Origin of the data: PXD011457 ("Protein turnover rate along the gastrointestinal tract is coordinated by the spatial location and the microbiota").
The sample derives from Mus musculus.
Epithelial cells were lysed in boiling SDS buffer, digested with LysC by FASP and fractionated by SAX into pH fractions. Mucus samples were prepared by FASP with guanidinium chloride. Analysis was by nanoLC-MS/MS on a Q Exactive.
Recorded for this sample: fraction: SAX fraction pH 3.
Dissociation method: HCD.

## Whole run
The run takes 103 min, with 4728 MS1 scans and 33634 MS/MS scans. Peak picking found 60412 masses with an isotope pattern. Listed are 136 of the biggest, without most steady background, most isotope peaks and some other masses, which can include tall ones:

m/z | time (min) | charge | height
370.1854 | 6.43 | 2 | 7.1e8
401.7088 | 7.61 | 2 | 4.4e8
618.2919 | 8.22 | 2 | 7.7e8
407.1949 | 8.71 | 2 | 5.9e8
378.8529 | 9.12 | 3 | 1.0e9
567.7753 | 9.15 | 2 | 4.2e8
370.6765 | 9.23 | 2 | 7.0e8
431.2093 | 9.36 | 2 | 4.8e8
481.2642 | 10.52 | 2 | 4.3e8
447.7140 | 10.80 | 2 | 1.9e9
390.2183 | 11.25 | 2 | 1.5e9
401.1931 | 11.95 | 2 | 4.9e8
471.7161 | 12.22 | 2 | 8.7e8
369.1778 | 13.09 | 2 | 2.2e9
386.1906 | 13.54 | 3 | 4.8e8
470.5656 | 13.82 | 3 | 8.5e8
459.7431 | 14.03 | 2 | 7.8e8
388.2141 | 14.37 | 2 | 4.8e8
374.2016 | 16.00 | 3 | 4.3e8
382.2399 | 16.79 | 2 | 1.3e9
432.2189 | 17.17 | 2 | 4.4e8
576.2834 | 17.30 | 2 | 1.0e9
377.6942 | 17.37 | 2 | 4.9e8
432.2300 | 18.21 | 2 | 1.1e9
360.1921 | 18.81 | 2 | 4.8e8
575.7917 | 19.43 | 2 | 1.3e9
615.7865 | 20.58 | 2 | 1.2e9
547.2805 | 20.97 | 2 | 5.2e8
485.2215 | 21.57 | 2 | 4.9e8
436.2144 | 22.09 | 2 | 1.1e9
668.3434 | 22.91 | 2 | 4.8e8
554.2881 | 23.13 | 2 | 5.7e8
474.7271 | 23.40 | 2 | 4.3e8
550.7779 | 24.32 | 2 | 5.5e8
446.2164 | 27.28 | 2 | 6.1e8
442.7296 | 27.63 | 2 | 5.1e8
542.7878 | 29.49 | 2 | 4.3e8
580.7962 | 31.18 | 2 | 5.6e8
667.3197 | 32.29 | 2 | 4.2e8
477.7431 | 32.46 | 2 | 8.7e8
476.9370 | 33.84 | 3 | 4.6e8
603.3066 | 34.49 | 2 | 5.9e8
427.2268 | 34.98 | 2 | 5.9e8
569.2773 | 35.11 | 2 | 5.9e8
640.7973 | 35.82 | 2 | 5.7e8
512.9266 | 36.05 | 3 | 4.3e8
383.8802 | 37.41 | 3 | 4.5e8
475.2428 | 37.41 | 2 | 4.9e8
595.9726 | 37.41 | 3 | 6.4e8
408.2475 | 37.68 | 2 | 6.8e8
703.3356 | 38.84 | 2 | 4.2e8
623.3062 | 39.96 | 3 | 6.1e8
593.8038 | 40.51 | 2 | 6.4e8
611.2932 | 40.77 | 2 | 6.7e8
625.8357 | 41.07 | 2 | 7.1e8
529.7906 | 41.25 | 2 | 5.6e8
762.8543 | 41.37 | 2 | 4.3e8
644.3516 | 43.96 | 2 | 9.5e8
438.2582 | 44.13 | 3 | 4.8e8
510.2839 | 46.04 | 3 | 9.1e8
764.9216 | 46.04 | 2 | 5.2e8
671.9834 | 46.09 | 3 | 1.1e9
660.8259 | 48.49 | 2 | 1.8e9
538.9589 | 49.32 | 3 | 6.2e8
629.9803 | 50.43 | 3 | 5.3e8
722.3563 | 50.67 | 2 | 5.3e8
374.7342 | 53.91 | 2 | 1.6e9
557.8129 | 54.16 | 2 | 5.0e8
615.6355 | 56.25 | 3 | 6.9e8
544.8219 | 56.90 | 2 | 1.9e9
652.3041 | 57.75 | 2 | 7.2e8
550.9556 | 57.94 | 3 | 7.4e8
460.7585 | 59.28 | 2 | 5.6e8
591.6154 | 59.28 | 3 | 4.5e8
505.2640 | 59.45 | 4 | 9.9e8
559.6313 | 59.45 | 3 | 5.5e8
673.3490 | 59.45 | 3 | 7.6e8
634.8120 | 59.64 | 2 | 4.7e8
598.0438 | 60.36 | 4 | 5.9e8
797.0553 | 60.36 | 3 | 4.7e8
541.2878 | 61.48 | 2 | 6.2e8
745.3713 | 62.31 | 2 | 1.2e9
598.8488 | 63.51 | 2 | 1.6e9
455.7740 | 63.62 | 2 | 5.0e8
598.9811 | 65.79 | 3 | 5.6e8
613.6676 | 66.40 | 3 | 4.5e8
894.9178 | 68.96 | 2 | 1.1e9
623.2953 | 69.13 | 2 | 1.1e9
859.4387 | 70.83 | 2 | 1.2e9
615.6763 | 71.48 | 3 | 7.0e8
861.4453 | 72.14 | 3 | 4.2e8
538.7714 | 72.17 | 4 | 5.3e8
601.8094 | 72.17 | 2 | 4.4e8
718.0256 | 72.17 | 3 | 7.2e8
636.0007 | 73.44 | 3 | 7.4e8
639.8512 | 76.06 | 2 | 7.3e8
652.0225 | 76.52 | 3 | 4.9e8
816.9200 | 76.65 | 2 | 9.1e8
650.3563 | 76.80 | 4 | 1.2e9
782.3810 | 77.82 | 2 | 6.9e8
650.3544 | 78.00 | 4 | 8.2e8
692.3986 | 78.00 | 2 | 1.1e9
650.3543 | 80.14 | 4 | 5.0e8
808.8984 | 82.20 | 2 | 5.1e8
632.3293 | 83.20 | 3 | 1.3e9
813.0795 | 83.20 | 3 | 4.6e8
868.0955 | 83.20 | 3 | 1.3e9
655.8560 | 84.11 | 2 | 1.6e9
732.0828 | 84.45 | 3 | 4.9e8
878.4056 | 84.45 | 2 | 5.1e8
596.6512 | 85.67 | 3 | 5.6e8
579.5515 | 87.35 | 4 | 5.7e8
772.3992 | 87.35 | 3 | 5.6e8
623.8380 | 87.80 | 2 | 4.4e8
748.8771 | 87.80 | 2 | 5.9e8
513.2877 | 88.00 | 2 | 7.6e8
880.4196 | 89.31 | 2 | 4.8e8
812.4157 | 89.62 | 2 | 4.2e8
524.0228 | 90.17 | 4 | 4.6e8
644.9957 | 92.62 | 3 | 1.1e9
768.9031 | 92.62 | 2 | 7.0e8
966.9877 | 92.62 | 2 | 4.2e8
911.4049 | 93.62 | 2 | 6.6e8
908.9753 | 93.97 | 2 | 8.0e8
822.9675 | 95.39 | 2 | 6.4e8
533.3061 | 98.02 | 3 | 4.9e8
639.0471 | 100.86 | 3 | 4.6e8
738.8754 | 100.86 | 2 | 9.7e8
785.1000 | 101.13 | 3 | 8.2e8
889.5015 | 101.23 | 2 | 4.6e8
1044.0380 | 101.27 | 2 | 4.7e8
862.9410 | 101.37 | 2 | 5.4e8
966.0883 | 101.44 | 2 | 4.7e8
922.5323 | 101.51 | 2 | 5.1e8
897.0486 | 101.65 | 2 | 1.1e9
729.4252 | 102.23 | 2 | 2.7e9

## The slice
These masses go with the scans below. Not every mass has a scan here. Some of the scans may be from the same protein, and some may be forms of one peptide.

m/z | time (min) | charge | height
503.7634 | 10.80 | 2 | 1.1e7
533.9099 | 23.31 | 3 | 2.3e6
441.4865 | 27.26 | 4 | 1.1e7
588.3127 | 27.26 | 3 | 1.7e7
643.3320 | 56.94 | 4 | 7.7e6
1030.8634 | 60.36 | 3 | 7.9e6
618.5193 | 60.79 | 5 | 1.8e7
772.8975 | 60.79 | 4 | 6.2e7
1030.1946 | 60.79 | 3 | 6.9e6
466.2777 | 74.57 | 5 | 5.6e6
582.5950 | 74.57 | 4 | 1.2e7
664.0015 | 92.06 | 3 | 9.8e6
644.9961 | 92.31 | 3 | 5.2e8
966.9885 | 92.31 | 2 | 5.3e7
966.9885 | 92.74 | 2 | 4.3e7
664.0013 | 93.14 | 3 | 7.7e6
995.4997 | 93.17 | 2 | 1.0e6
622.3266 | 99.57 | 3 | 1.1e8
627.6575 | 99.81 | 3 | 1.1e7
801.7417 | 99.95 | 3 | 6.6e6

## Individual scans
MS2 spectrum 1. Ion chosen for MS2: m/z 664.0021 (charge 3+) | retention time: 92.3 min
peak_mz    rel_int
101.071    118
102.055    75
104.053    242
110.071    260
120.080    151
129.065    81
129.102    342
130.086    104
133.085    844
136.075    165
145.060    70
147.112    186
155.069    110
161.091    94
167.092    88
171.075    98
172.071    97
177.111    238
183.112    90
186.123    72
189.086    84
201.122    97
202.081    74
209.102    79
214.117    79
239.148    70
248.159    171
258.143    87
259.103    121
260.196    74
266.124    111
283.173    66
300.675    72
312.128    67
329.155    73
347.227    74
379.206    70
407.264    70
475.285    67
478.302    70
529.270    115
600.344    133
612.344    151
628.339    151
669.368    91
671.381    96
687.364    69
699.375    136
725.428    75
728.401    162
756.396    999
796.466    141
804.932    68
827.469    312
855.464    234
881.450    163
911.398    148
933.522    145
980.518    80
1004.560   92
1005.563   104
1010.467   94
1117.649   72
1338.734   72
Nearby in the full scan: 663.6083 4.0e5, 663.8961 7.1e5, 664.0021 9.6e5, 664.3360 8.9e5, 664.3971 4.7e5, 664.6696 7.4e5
Possible sequences:
- GAMLTH[+57.0215]ENVVSNMAAFLK, very low, 25%
- GAM[+57.0215]LTHENVVSNMAAFLK, very low, 5%
- [+57.0215]-GAMLTHENVVSNMAAFLK, very low, 5%
- something else, moderate, 65%
Identified fragments under the best match: 101.07 a2; 102.06 E immonium; 104.05 M immonium; 110.07 H immonium; 120.08 F immonium; 129.07 b2; 129.10 y1-H2O; 130.09 y1-NH3; 147.11 y1; 260.20 y2; 407.26 y3; 478.30 y4; 881.45 y8; 911.40 b8; 980.52 y9; 1010.47 b9

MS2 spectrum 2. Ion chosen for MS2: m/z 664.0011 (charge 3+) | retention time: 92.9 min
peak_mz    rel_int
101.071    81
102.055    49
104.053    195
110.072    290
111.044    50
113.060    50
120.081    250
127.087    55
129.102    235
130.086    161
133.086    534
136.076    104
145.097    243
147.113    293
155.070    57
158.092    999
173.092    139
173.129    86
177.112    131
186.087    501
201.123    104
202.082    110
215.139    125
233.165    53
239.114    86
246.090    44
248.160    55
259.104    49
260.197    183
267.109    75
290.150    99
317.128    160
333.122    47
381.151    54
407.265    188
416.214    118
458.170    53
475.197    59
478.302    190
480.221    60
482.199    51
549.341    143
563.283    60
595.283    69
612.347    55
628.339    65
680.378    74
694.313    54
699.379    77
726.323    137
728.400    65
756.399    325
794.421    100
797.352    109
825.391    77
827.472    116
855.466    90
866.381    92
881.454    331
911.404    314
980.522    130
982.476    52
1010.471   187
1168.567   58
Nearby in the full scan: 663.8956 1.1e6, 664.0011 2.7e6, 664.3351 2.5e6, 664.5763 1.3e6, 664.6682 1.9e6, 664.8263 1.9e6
Possible sequences:
- [+57.0215]-GAMLTHENVVSNMAAFLK, moderate, 75%
- something else, very low, 25%
Identified fragments: 102.06 E immonium; 104.05 M immonium; 110.07 H immonium; 120.08 F immonium; 129.10 y1-H2O; 130.09 y1-NH3; 147.11 y1; 158.09 a2; 186.09 b2; 202.08 internal SN; 215.14 internal LT; 239.11 internal TH; 246.09 internal NM; 260.20 y2; 267.11 internal HE; 290.15 internal AAF; 317.13 b3; 333.12 internal SNM; 381.15 internal HEN; 407.27 y3; 478.30 y4; 480.22 internal HENV; 482.20 internal THEN; 549.34 y5; 680.38 y6; 794.42 y7; 881.45 y8; 911.40 b8; 980.52 y9; 982.48 a9; 1010.47 b9

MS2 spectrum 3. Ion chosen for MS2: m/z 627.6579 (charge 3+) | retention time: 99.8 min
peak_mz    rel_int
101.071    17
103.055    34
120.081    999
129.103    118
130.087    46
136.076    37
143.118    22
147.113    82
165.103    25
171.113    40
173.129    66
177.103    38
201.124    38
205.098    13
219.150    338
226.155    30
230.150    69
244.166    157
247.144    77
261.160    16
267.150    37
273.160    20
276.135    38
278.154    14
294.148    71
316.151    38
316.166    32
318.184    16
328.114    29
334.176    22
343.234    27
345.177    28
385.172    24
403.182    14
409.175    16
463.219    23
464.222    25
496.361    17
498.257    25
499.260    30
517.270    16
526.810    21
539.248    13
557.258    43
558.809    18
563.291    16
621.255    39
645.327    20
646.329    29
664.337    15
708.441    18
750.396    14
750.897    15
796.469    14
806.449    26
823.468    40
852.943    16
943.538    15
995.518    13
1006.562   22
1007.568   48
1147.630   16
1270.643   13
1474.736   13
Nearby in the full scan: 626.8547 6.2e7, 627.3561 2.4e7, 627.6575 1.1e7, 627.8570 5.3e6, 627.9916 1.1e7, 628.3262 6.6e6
Possible sequences:
- IGFFQGDIRLLPDDM[+15.9949]K, very high, 99%
Identified fragments: 101.07 Q immonium; 120.08 F immonium; 129.10 y1-H2O; 130.09 y1-NH3; 143.12 a2; 147.11 y1; 171.11 b2; 177.10 internal GF-CO; 205.10 internal GF; 230.15 y2-CH4SO; 276.14 internal FQ; 294.15 y2; 318.18 b3; 328.11 internal PDD; 345.18 y3-CH4SO; 409.18 y3; 496.36 internal IRLL; 526.81 y9-CH4SO^2; 557.26 y5-CH4SO; 558.81 y9^2; 621.26 y5; 1147.63 b10; 1270.64 y11-H2O

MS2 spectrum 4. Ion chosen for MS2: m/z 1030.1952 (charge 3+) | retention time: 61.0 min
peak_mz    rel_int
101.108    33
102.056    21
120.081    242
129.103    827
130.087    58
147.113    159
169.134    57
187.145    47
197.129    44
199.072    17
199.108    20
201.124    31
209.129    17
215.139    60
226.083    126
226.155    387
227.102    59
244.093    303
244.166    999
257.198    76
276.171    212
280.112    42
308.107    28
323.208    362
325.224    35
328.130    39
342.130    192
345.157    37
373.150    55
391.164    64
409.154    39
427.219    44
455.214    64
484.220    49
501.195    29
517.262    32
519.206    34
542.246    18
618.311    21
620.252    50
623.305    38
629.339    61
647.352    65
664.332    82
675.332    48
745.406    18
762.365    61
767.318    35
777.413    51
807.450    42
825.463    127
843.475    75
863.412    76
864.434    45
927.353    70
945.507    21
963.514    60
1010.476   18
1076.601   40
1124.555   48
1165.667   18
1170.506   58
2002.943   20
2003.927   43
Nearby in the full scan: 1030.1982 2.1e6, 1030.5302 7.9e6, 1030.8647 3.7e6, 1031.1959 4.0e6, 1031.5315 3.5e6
Possible sequences:
- ENFKKPVPPKPEDLSVIC[+57.0215]FTSGTTGDPK, very high, 99%
Identified fragments: 101.11 K immonium; 102.06 a1; 120.08 F immonium; 129.10 y1-H2O; 130.09 y1-NH3; 147.11 y1; 169.13 internal PV-CO; 197.13 internal PV; 199.11 internal PE-CO; 201.12 internal LS; 226.08 b2-H2O; 226.16 y2-H2O; 227.10 internal PE; 244.09 b2; 244.17 y2; 257.20 internal KK; 276.17 internal FK; 280.11 internal C[+57.0215]F-CO; 308.11 internal C[+57.0215]F; 323.21 internal PPK; 325.22 internal KPV; 342.13 internal PED; 373.15 b3-H2O; 391.16 b3; 409.15 internal C[+57.0215]FT; 455.21 internal PEDL; 517.26 y5; 542.25 internal PEDLS; 618.31 y6; 629.34 b5-H2O; 647.35 b5; 664.33 internal PPKPED; 675.33 y7; 762.37 y8; 825.46 b7-H2O; 843.48 b7; 863.41 y9; 1010.48 y10; 1165.67 b10; 1170.51 y11

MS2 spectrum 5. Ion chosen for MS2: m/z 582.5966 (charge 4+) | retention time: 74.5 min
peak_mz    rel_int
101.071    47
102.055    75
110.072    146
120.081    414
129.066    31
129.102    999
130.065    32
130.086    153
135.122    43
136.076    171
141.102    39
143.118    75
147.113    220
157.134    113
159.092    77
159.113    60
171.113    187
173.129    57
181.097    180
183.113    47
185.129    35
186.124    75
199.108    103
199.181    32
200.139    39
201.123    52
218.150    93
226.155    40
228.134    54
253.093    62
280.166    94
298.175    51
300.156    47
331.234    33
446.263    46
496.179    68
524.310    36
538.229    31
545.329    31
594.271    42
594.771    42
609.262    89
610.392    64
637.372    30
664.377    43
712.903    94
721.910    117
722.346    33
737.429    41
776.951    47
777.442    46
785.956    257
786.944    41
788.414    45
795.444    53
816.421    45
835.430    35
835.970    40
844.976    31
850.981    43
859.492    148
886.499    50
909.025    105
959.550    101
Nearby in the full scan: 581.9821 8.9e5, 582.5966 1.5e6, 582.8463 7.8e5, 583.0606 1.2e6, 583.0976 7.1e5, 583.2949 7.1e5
Possible sequences:
- ALKPTVFPTVPRLLNRVYDK, high, 90%
Identified fragments: 120.08 F immonium; 129.10 y1-H2O; 130.09 y1-NH3; 136.08 Y immonium; 147.11 y1; 157.13 a2; 185.13 b2; 280.17 internal PTV-H2O; 298.18 internal PTV; 524.31 y13^3; 610.39 b6; 637.37 y10^2; 737.43 y12^2; 776.95 y13-H2O^2; 777.44 y13-NH3^2; 785.96 y13^2; 850.98 y14-NH3^2; 859.49 y14^2; 909.03 y15^2; 959.55 y16^2

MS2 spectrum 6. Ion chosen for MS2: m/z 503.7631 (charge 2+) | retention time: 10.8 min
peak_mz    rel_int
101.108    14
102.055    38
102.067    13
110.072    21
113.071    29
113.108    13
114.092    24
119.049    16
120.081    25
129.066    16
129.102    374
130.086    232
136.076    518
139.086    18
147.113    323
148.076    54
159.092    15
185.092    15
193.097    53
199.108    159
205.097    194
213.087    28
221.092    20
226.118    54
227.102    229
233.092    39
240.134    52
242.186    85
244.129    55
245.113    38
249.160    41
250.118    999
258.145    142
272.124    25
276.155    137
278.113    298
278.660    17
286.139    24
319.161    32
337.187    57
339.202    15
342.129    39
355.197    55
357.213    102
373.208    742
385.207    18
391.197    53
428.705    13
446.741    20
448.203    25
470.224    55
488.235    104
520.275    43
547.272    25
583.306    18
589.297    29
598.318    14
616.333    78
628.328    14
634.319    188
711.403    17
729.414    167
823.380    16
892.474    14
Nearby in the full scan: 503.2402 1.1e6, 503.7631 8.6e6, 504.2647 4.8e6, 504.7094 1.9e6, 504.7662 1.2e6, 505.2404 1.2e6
Possible sequences:
- [+57.0215]-GYLKDPEK, high, 90%
Identified fragments: 101.11 K immonium; 102.06 E immonium; 129.10 y1-H2O; 130.09 y1-NH3; 136.08 Y immonium; 147.11 y1; 185.09 internal DP-CO; 199.11 internal PE-CO; 213.09 internal DP; 227.10 internal PE; 242.19 internal LK; 244.13 internal KD; 250.12 a2; 258.15 y2-H2O; 276.16 y2; 278.11 b2; 342.13 internal DPE; 355.20 y3-H2O; 357.21 internal LKD; 373.21 y3; 391.20 b3; 446.74 y7^2; 470.22 y4-H2O; 488.24 y4; 520.28 internal YLKD; 598.32 y5-H2O; 616.33 y5; 634.32 b5; 711.40 y6-H2O; 729.41 y6; 892.47 y7

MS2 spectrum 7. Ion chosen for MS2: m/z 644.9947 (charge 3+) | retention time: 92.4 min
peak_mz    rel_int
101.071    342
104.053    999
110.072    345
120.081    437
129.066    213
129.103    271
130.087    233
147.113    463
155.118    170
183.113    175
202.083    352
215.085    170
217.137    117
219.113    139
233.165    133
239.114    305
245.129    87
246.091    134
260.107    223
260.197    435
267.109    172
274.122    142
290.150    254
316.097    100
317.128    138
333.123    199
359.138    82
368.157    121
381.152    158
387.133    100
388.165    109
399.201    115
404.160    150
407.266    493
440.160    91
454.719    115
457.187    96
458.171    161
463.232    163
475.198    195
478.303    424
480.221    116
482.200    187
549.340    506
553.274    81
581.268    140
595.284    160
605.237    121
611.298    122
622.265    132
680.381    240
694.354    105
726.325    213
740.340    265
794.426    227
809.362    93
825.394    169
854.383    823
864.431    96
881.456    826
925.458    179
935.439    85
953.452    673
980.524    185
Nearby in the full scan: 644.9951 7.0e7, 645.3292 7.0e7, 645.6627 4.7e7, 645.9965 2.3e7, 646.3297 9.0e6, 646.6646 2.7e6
Possible sequences:
- GAMLTHENVVSNMAAFLK, very high, 99%
Identified fragments: 101.07 a2; 104.05 M immonium; 110.07 H immonium; 120.08 F immonium; 129.07 b2; 129.10 y1-H2O; 130.09 y1-NH3; 147.11 y1; 202.08 internal SN; 219.11 internal AF; 239.11 internal TH; 246.09 internal NM; 260.11 b3; 260.20 y2; 267.11 internal HE; 274.12 internal MAA; 290.15 internal AAF; 317.13 internal NMA; 333.12 internal SNM; 368.16 internal THE; 381.15 internal HEN; 388.17 internal NMAA; 404.16 internal SNMA; 407.27 y3; 478.30 y4; 480.22 internal HENV; 482.20 internal THEN; 549.34 y5; 611.30 b6; 680.38 y6; 740.34 b7; 794.43 y7; 854.38 b8; 864.43 y8-NH3; 881.46 y8; 925.46 a9; 935.44 b9-H2O; 953.45 b9; 980.52 y9

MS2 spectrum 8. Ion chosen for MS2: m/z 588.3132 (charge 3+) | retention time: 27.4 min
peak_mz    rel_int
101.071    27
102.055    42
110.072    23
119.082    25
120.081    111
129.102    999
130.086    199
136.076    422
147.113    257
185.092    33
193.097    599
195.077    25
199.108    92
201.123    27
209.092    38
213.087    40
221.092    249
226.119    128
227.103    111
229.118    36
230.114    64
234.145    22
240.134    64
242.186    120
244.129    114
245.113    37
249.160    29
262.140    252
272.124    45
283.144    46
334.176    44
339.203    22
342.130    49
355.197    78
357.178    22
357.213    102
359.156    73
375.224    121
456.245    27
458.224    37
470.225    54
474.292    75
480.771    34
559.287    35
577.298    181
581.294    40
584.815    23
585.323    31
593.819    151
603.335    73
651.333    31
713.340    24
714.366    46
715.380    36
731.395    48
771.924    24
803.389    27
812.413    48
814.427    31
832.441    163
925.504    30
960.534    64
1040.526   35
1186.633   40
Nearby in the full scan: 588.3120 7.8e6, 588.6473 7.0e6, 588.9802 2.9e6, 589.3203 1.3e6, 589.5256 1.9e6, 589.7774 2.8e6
Possible sequences:
- GYLKDPEKTQEVLDK, very high, 99%
Identified fragments: 101.07 Q immonium; 102.06 E immonium; 129.10 y1-H2O; 130.09 y1-NH3; 136.08 Y immonium; 147.11 y1; 185.09 internal DP-CO; 193.10 a2; 199.11 internal PE-CO; 201.12 internal EV-CO; 209.09 internal PE-H2O; 213.09 internal DP; 221.09 b2; 227.10 internal PE; 229.12 internal EV; 230.11 internal TQ; 242.19 internal LK; 244.13 y2-H2O; 245.11 y2-NH3; 262.14 y2; 334.18 b3; 342.13 internal DPE; 355.20 internal PEK; 357.18 internal QEV; 357.21 y3-H2O; 359.16 internal TQE; 375.22 y3; 456.25 internal PEKT; 458.22 internal TQEV; 470.23 internal KDPE; 474.29 y4; 480.77 y8^2; 559.29 b5-H2O; 577.30 b5; 584.82 y10-H2O^2; 585.32 y5-H2O; 593.82 y10^2; 603.34 y5; 651.33 y11^2; 714.37 y6-NH3; 715.38 y12^2; 731.40 y6; 771.92 y13^2; 803.39 b7; 814.43 y7-H2O; 832.44 y7; 960.53 y8; 1186.63 y10

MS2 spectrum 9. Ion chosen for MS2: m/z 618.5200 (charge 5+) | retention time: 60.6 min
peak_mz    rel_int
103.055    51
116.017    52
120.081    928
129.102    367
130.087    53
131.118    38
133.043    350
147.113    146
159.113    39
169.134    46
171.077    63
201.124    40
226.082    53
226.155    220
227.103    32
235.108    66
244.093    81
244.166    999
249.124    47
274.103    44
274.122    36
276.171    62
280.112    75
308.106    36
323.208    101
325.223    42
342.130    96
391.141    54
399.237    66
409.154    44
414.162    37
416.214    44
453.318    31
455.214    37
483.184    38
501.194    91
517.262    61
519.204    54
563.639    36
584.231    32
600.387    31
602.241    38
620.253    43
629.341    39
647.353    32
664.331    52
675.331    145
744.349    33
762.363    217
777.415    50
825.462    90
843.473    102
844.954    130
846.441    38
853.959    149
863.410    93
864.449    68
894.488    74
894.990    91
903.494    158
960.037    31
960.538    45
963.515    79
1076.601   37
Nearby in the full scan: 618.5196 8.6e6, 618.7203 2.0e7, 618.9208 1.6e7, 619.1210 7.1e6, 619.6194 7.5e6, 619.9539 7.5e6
The same neutral mass as scan 4, at another charge and at about the same time. Recurring here: scan 4's b5, b7, y1, y2, y5, y7, y8 and y9.
Possible sequences:
- ENFKKPVPPKPEDLSVIC[+57.0215]FTSGTTGDPK, high, 90%
Identified fragments: 120.08 F immonium; 129.10 y1-H2O; 130.09 y1-NH3; 133.04 C(cam) immonium; 147.11 y1; 201.12 internal LS; 226.08 b2-H2O; 226.16 y2-H2O; 227.10 internal PE; 244.09 b2; 244.17 y2; 249.12 internal FT; 274.10 internal TGD; 274.12 internal IC[+57.0215]; 276.17 internal FK; 280.11 internal C[+57.0215]F-CO; 308.11 internal C[+57.0215]F; 323.21 internal PPK; 325.22 internal KPV; 342.13 internal PED; 391.14 internal C[+57.0215]FT-H2O; 409.15 internal C[+57.0215]FT; 416.21 y4; 453.32 internal KKPV; 455.21 internal PEDL; 517.26 y5; 629.34 b5-H2O; 647.35 b5; 664.33 internal PPKPED; 675.33 y7; 744.35 y8-H2O; 762.36 y8; 825.46 b7-H2O; 843.47 b7; 844.95 b15-H2O^2; 853.96 b15^2; 863.41 y9; 894.49 b16-H2O^2; 894.99 b16-H2O^2 iso1; 903.49 b16^2; 960.04 b17^2; 960.54 b17^2 iso1

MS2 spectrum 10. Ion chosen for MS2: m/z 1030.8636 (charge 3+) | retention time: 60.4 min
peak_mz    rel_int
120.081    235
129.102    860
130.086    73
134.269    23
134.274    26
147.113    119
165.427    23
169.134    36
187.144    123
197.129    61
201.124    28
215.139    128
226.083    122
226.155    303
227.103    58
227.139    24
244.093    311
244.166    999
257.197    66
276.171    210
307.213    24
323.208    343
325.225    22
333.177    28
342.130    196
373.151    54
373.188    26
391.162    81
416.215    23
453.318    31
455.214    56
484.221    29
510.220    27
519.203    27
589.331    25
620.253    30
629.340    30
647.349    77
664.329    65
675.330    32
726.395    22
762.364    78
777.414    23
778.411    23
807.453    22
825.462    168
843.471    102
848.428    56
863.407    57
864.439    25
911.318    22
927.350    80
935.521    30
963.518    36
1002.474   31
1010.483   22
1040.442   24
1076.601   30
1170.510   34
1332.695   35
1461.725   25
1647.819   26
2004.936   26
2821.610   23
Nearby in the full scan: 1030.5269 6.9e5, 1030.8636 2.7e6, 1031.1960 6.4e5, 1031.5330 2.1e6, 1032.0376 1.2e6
Possible sequences:
- ENFKKPVPPKPEDLSVIC[+57.0215]FTSGTTGDPK at M+2, high, 90%
Identified fragments: 120.08 F immonium; 129.10 y1-H2O; 130.09 y1-NH3; 147.11 y1; 169.13 internal PV-CO; 197.13 internal PV; 201.12 internal LS; 226.08 b2-H2O; 226.16 y2-H2O; 227.10 internal PE; 227.14 y2-NH3; 244.09 b2; 244.17 y2; 257.20 internal KK; 276.17 internal FK; 323.21 internal PPK; 325.23 internal KPV; 342.13 internal PED; 373.15 b3-H2O; 391.16 b3; 416.22 y4; 453.32 internal KKPV; 455.21 internal PEDL; 629.34 b5-H2O; 647.35 b5; 664.33 internal PPKPED; 675.33 y7; 726.40 b6-H2O; 762.36 y8; 825.46 b7-H2O; 843.47 b7; 863.41 y9; 1010.48 y10; 1170.51 y11

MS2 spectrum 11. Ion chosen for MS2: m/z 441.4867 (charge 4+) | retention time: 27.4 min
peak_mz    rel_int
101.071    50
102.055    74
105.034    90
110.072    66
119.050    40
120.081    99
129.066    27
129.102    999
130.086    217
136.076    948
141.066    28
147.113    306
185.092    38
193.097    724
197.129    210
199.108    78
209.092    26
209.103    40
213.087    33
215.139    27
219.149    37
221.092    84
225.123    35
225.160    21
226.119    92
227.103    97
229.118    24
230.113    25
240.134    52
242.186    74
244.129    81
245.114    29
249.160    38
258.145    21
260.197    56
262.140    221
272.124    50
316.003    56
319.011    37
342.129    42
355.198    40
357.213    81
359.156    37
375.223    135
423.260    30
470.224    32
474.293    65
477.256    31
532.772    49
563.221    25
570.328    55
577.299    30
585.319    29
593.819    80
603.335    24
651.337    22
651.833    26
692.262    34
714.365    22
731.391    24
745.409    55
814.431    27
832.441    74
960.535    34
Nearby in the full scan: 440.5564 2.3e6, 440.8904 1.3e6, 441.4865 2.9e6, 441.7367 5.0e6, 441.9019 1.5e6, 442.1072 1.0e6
Same neutral mass as scan 8, at another charge and at about the same time. Recurring here: scan 8's y3, y4, y5, y6, y7, y8, y10^2 and y11^2.
Possible sequences:
- GYLKDPEKTQEVLDK, very high, 99%
Identified fragments: 101.07 Q immonium; 102.06 E immonium; 129.10 y1-H2O; 130.09 y1-NH3; 136.08 Y immonium; 147.11 y1; 185.09 internal DP-CO; 193.10 a2; 199.11 internal PE-CO; 209.09 internal PE-H2O; 213.09 internal DP; 221.09 b2; 227.10 internal PE; 229.12 internal EV; 230.11 internal TQ; 240.13 internal EK-H2O; 242.19 internal LK; 244.13 y2-H2O; 245.11 y2-NH3; 258.15 internal EK; 262.14 y2; 342.13 internal DPE; 355.20 internal PEK; 357.21 y3-H2O; 359.16 internal TQE; 375.22 y3; 470.22 internal KDPE; 474.29 y4; 477.26 y12^3; 577.30 b5; 585.32 y5-H2O; 593.82 y10^2; 603.34 y5; 651.34 y11^2; 651.83 y11^2 iso1; 714.37 y6-NH3; 731.39 y6; 814.43 y7-H2O; 832.44 y7; 960.54 y8

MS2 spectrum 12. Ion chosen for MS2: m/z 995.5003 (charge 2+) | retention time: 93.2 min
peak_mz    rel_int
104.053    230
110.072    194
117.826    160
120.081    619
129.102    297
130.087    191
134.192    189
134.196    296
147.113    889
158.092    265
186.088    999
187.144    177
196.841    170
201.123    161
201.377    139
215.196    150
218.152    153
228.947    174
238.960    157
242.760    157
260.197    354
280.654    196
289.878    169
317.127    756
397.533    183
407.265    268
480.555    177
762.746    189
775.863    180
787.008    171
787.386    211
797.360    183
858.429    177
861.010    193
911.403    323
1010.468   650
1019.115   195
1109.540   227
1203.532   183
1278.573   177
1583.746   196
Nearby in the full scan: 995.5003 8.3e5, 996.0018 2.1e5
Relative to scan 7, the neutral mass is about 57.02 Da heavier. Recurring here: that scan's y1, y2 and y3. Shifted by that mass: that scan's b2 to 186.09, b3 to 317.13, b7 to 797.36, b8 to 911.40, b9 to 1010.47.
Possible sequences:
- [+57.0215]-GAMLTHENVVSNMAAFLK, moderate, 75%
- something else, very low, 25%
Identified fragments: 104.05 M immonium; 110.07 H immonium; 120.08 F immonium; 129.10 y1-H2O; 130.09 y1-NH3; 147.11 y1; 158.09 a2; 186.09 b2; 260.20 y2; 317.13 b3; 407.27 y3; 797.36 b7; 911.40 b8; 1010.47 b9; 1109.54 b10

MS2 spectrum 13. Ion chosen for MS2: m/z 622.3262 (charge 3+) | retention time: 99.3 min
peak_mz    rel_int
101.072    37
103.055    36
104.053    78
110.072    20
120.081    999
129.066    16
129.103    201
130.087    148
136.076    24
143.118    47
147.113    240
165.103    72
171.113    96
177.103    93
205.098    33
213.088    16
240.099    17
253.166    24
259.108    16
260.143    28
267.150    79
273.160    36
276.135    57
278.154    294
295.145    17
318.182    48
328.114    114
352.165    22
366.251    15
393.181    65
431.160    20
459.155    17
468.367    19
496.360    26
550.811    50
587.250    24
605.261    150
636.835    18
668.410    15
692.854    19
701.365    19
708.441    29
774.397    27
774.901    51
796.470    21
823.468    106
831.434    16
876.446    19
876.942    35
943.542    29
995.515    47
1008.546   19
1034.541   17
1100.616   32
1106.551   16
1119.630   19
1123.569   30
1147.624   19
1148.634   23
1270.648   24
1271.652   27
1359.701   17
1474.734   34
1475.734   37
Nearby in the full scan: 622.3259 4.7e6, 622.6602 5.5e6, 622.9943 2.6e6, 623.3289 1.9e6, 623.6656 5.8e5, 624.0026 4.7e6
Against scan 3, the neutral mass is about 16.00 Da lighter. Shared peaks include scan 3's b2, b3, b10 and y1. Moved by the same mass, divided by the ion's charge: that scan's y2 to 278.15, y3 to 393.18, y5 to 605.26, y9^2 to 550.81.
Possible sequences:
- IGFFQGDIRLLPDDMK, very high, 99%
Identified fragments: 101.07 Q immonium; 104.05 M immonium; 120.08 F immonium; 129.10 y1-H2O; 130.09 y1-NH3; 143.12 a2; 147.11 y1; 171.11 b2; 177.10 internal GF-CO; 205.10 internal GF; 213.09 internal PD; 260.14 y2-H2O; 267.15 internal FF-CO; 276.14 internal FQ; 278.15 y2; 295.15 internal FF; 318.18 b3; 328.11 internal PDD; 352.17 internal GFF; 393.18 y3; 459.16 internal PDDM; 496.36 internal IRLL; 550.81 y9^2; 587.25 y5-H2O; 605.26 y5; 636.84 y11^2; 774.40 y13^2; 774.90 y13^2 iso1; 831.43 y7; 876.45 y15^2; 876.94 y15^2 iso1; 1034.54 b9; 1100.62 y9; 1119.63 a10; 1147.62 b10; 1148.63 b10 iso1

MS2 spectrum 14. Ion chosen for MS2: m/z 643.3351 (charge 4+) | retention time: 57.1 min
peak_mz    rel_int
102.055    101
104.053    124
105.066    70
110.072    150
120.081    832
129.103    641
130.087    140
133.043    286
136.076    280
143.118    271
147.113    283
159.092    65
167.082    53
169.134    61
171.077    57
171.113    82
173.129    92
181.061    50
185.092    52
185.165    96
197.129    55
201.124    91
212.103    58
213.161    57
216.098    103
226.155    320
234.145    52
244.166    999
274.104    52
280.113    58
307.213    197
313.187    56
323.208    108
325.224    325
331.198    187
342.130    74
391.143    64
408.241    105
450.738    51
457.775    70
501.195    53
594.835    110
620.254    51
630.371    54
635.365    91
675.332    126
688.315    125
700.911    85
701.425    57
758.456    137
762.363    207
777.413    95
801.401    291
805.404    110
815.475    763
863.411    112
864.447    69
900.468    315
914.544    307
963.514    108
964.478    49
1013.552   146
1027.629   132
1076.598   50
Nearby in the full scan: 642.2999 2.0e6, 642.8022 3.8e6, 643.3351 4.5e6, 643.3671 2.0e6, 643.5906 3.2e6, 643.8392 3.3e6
Relative to scan 9, this peptide measures about 518.25 Da lighter. Recurring here: scan 9's y1, y2, y7, y8 and y9. Shifted by that mass, divided by the ion's charge: scan 9's b7 to 325.22 (b3 here), b15^2 to 594.84 (b11^2 here), b17^2 to 700.91 (b13^2 here).
Possible sequences:
- KPVPPKPEDLSVIC[+57.0215]FTSGTTGDPK, high, 90%
Identified fragments: 102.06 E immonium; 105.07 b2-NH3^2; 120.08 F immonium; 129.10 y1-H2O; 130.09 y1-NH3; 133.04 C(cam) immonium; 147.11 y1; 226.16 b2; 244.17 y2; 274.10 internal TGD; 307.21 b3-H2O; 323.21 internal PPK; 325.22 b3; 342.13 internal PED; 594.84 b11^2; 635.37 b12-H2O^2; 675.33 y7; 700.91 b13^2; 762.36 y8; 863.41 y9
Probably mixed in: KSDIDEIVLVGGSTRIPK (3+, m/z 643.03): 688.32 b6; 758.46 y7; 801.40 b7; 815.48 y8; 900.47 b8; 914.54 y9; 1013.55 b9; 1027.63 y10

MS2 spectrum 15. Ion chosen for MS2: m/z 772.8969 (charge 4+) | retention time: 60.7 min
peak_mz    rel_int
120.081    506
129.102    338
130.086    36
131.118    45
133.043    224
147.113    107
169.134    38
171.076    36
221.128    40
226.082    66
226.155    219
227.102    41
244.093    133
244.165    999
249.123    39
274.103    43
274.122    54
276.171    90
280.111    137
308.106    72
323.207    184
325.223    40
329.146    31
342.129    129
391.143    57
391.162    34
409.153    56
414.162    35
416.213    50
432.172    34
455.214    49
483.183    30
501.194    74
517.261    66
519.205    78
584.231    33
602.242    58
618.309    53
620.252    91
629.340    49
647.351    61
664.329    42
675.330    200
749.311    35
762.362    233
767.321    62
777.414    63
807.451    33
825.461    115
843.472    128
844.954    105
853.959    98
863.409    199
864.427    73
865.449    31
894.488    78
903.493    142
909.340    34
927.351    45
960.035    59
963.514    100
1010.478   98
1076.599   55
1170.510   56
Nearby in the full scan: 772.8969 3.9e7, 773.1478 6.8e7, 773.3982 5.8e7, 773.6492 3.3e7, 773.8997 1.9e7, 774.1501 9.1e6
The same neutral mass as scan 9, in a different charge state and at about the same time. Shared peaks include that scan's b17^2, y1, y2, y4, y5, y7, y8 and y9.
Possible sequences:
- ENFKKPVPPKPEDLSVIC[+57.0215]FTSGTTGDPK, very high, 99%
Identified fragments: 120.08 F immonium; 129.10 y1-H2O; 130.09 y1-NH3; 133.04 C(cam) immonium; 147.11 y1; 221.13 internal FT-CO; 226.08 b2-H2O; 226.16 y2-H2O; 227.10 internal PE; 244.09 b2; 244.17 y2; 249.12 internal FT; 274.10 internal TGD; 274.12 internal IC[+57.0215]; 276.17 internal FK; 280.11 internal C[+57.0215]F-CO; 308.11 internal C[+57.0215]F; 323.21 internal PPK; 325.22 internal KPV; 342.13 internal PED; 391.14 internal C[+57.0215]FT-H2O; 391.16 b3; 409.15 internal C[+57.0215]FT; 416.21 y4; 455.21 internal PEDL; 517.26 y5; 618.31 y6; 629.34 b5-H2O; 647.35 b5; 664.33 internal PPKPED; 675.33 y7; 762.36 y8; 825.46 b7-H2O; 843.47 b7; 844.95 b15-H2O^2; 853.96 b15^2; 863.41 y9; 894.49 b16-H2O^2; 903.49 b16^2; 960.04 b17^2; 1010.48 y10; 1170.51 y11

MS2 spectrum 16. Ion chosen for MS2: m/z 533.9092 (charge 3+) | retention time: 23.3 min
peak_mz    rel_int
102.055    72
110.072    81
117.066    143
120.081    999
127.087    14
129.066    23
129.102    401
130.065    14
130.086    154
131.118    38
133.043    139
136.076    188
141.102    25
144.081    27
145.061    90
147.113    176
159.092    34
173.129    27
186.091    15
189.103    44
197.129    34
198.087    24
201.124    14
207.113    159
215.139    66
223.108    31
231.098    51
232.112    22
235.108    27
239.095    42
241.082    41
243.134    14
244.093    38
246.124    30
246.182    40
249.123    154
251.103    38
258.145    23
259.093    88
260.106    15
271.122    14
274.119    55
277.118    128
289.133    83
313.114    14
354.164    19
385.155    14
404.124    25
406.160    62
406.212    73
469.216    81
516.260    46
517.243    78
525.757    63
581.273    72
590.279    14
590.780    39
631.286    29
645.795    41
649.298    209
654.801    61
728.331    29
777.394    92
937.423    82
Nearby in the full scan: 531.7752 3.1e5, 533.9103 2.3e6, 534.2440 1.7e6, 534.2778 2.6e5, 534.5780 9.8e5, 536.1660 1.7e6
Possible sequences:
- GSFEELC[+57.0215]KN[+0.9840]QC[+57.0215]VK, very high, 98%
Identified fragments: 102.06 E immonium; 117.07 a2; 120.08 F immonium; 129.10 y1-H2O; 130.09 y1-NH3; 133.04 C(cam) immonium; 145.06 b2; 147.11 y1; 207.11 internal SF-CO; 215.14 internal EL-CO; 231.10 internal EE-CO; 232.11 internal C[+57.0215]V-CO; 235.11 internal SF; 241.08 internal EE-H2O; 243.13 internal EL; 244.09 internal N[+0.9840]Q; 246.18 y2; 249.12 internal FE-CO; 259.09 internal EE; 260.11 internal C[+57.0215]V; 274.12 b3-H2O; 277.12 internal FE; 289.13 internal C[+57.0215]K; 404.12 internal N[+0.9840]QC[+57.0215]; 406.16 internal FEE; 406.21 y3; 469.22 y7^2; 516.26 y4-H2O; 517.24 y4-NH3; 525.76 y8^2; 581.27 y9-H2O^2; 590.28 y9^2; 645.80 y10-H2O^2; 649.30 y5; 654.80 y10^2; 728.33 y11^2; 777.39 y6; 937.42 y7

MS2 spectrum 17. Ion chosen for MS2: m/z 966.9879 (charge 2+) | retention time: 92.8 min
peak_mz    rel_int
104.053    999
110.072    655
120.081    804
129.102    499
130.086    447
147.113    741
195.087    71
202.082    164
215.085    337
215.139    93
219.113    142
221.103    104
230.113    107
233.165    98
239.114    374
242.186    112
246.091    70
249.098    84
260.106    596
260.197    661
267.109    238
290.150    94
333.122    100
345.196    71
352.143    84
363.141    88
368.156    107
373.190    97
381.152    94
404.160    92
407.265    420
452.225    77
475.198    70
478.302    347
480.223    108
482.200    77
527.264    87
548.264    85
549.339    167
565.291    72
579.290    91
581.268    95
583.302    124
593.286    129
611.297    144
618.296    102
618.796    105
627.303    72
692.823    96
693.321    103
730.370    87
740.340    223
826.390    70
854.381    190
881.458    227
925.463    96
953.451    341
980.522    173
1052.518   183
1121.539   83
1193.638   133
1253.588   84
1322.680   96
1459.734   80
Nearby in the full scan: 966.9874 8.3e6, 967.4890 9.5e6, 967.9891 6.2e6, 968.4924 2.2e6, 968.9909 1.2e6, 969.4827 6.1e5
The same neutral mass as scan 7, in a different charge state and at about the same time. The peaks in common include that scan's b9, y1, y2, y3, y4, y5, y8 and y9.
Possible sequences:
- GAMLTHENVVSNMAAFLK, very high, 99%
Identified fragments: 104.05 M immonium; 110.07 H immonium; 120.08 F immonium; 129.10 y1-H2O; 130.09 y1-NH3; 147.11 y1; 202.08 internal SN; 215.14 internal LT; 219.11 internal AF; 221.10 internal TH-H2O; 239.11 internal TH; 242.19 y2-H2O; 246.09 internal NM; 249.10 internal HE-H2O; 260.11 b3; 260.20 y2; 267.11 internal HE; 290.15 internal AAF; 333.12 internal SNM; 345.20 a4; 363.14 internal HEN-H2O; 368.16 internal THE; 373.19 b4; 381.15 internal HEN; 404.16 internal SNMA; 407.27 y3; 478.30 y4; 480.22 internal HENV; 482.20 internal THEN; 549.34 y5; 583.30 a6; 593.29 b6-H2O; 611.30 b6; 618.30 b12-H2O^2; 618.80 b12-H2O^2 iso1; 627.30 b12^2; 692.82 b13^2; 693.32 b13^2 iso1; 730.37 y13^2; 740.34 b7; 826.39 a8; 854.38 b8; 881.46 y8; 925.46 a9; 953.45 b9; 980.52 y9; 1052.52 b10; 1121.54 b11-H2O; 1193.64 y11; 1253.59 b12; 1322.68 y12; 1459.73 y13

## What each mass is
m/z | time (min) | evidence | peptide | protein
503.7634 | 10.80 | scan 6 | [+57.0215]-GYLKDPEK | Acsl5
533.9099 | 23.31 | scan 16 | GSFEELC[+57.0215]KN[+0.9840]QC[+57.0215]VK | Acsl5
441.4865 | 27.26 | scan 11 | GYLKDPEKTQEVLDK | Acsl5
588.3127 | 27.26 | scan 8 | GYLKDPEKTQEVLDK | Acsl5
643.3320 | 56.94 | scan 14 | KPVPPKPEDLSVIC[+57.0215]FTSGTTGDPK | Acsl5
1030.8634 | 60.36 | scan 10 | ENFKKPVPPKPEDLSVIC[+57.0215]FTSGTTGDPK at M+2 | Acsl5
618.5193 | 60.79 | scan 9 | ENFKKPVPPKPEDLSVIC[+57.0215]FTSGTTGDPK | Acsl5
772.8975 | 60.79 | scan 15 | ENFKKPVPPKPEDLSVIC[+57.0215]FTSGTTGDPK | Acsl5
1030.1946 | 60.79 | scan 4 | ENFKKPVPPKPEDLSVIC[+57.0215]FTSGTTGDPK | Acsl5
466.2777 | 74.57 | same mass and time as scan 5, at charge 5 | ALKPTVFPTVPRLLNRVYDK | Acsl5
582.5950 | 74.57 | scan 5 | ALKPTVFPTVPRLLNRVYDK | Acsl5
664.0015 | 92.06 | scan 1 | GAMLTH[+57.0215]ENVVSNMAAFLK (only a guess) | Acsl5, if the peptide is right
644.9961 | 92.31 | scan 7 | GAMLTHENVVSNMAAFLK | Acsl5
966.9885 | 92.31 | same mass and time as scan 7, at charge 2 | GAMLTHENVVSNMAAFLK | Acsl5
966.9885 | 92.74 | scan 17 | GAMLTHENVVSNMAAFLK | Acsl5
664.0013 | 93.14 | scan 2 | [+57.0215]-GAMLTHENVVSNMAAFLK (uncertain) | Acsl5, if the peptide is right
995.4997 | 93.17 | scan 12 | [+57.0215]-GAMLTHENVVSNMAAFLK (uncertain) | Acsl5, if the peptide is right
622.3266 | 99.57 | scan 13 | IGFFQGDIRLLPDDMK | Acsl5
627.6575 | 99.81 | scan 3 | IGFFQGDIRLLPDDM[+15.9949]K | Acsl5
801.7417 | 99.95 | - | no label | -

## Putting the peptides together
- Scans 3, 4, 5, 6, 7, 8, 9, 10, 11, 13, 14, 15, 16 and 17: 8 peptides of Long-chain-fatty-acid--CoA ligase 5 (Acsl5, Q8JZR0). These scans cover residues 242-287, 326-361, 503-517 and 604-616 of its 683 residues. Scans 1, 2 and 12 may belong here too.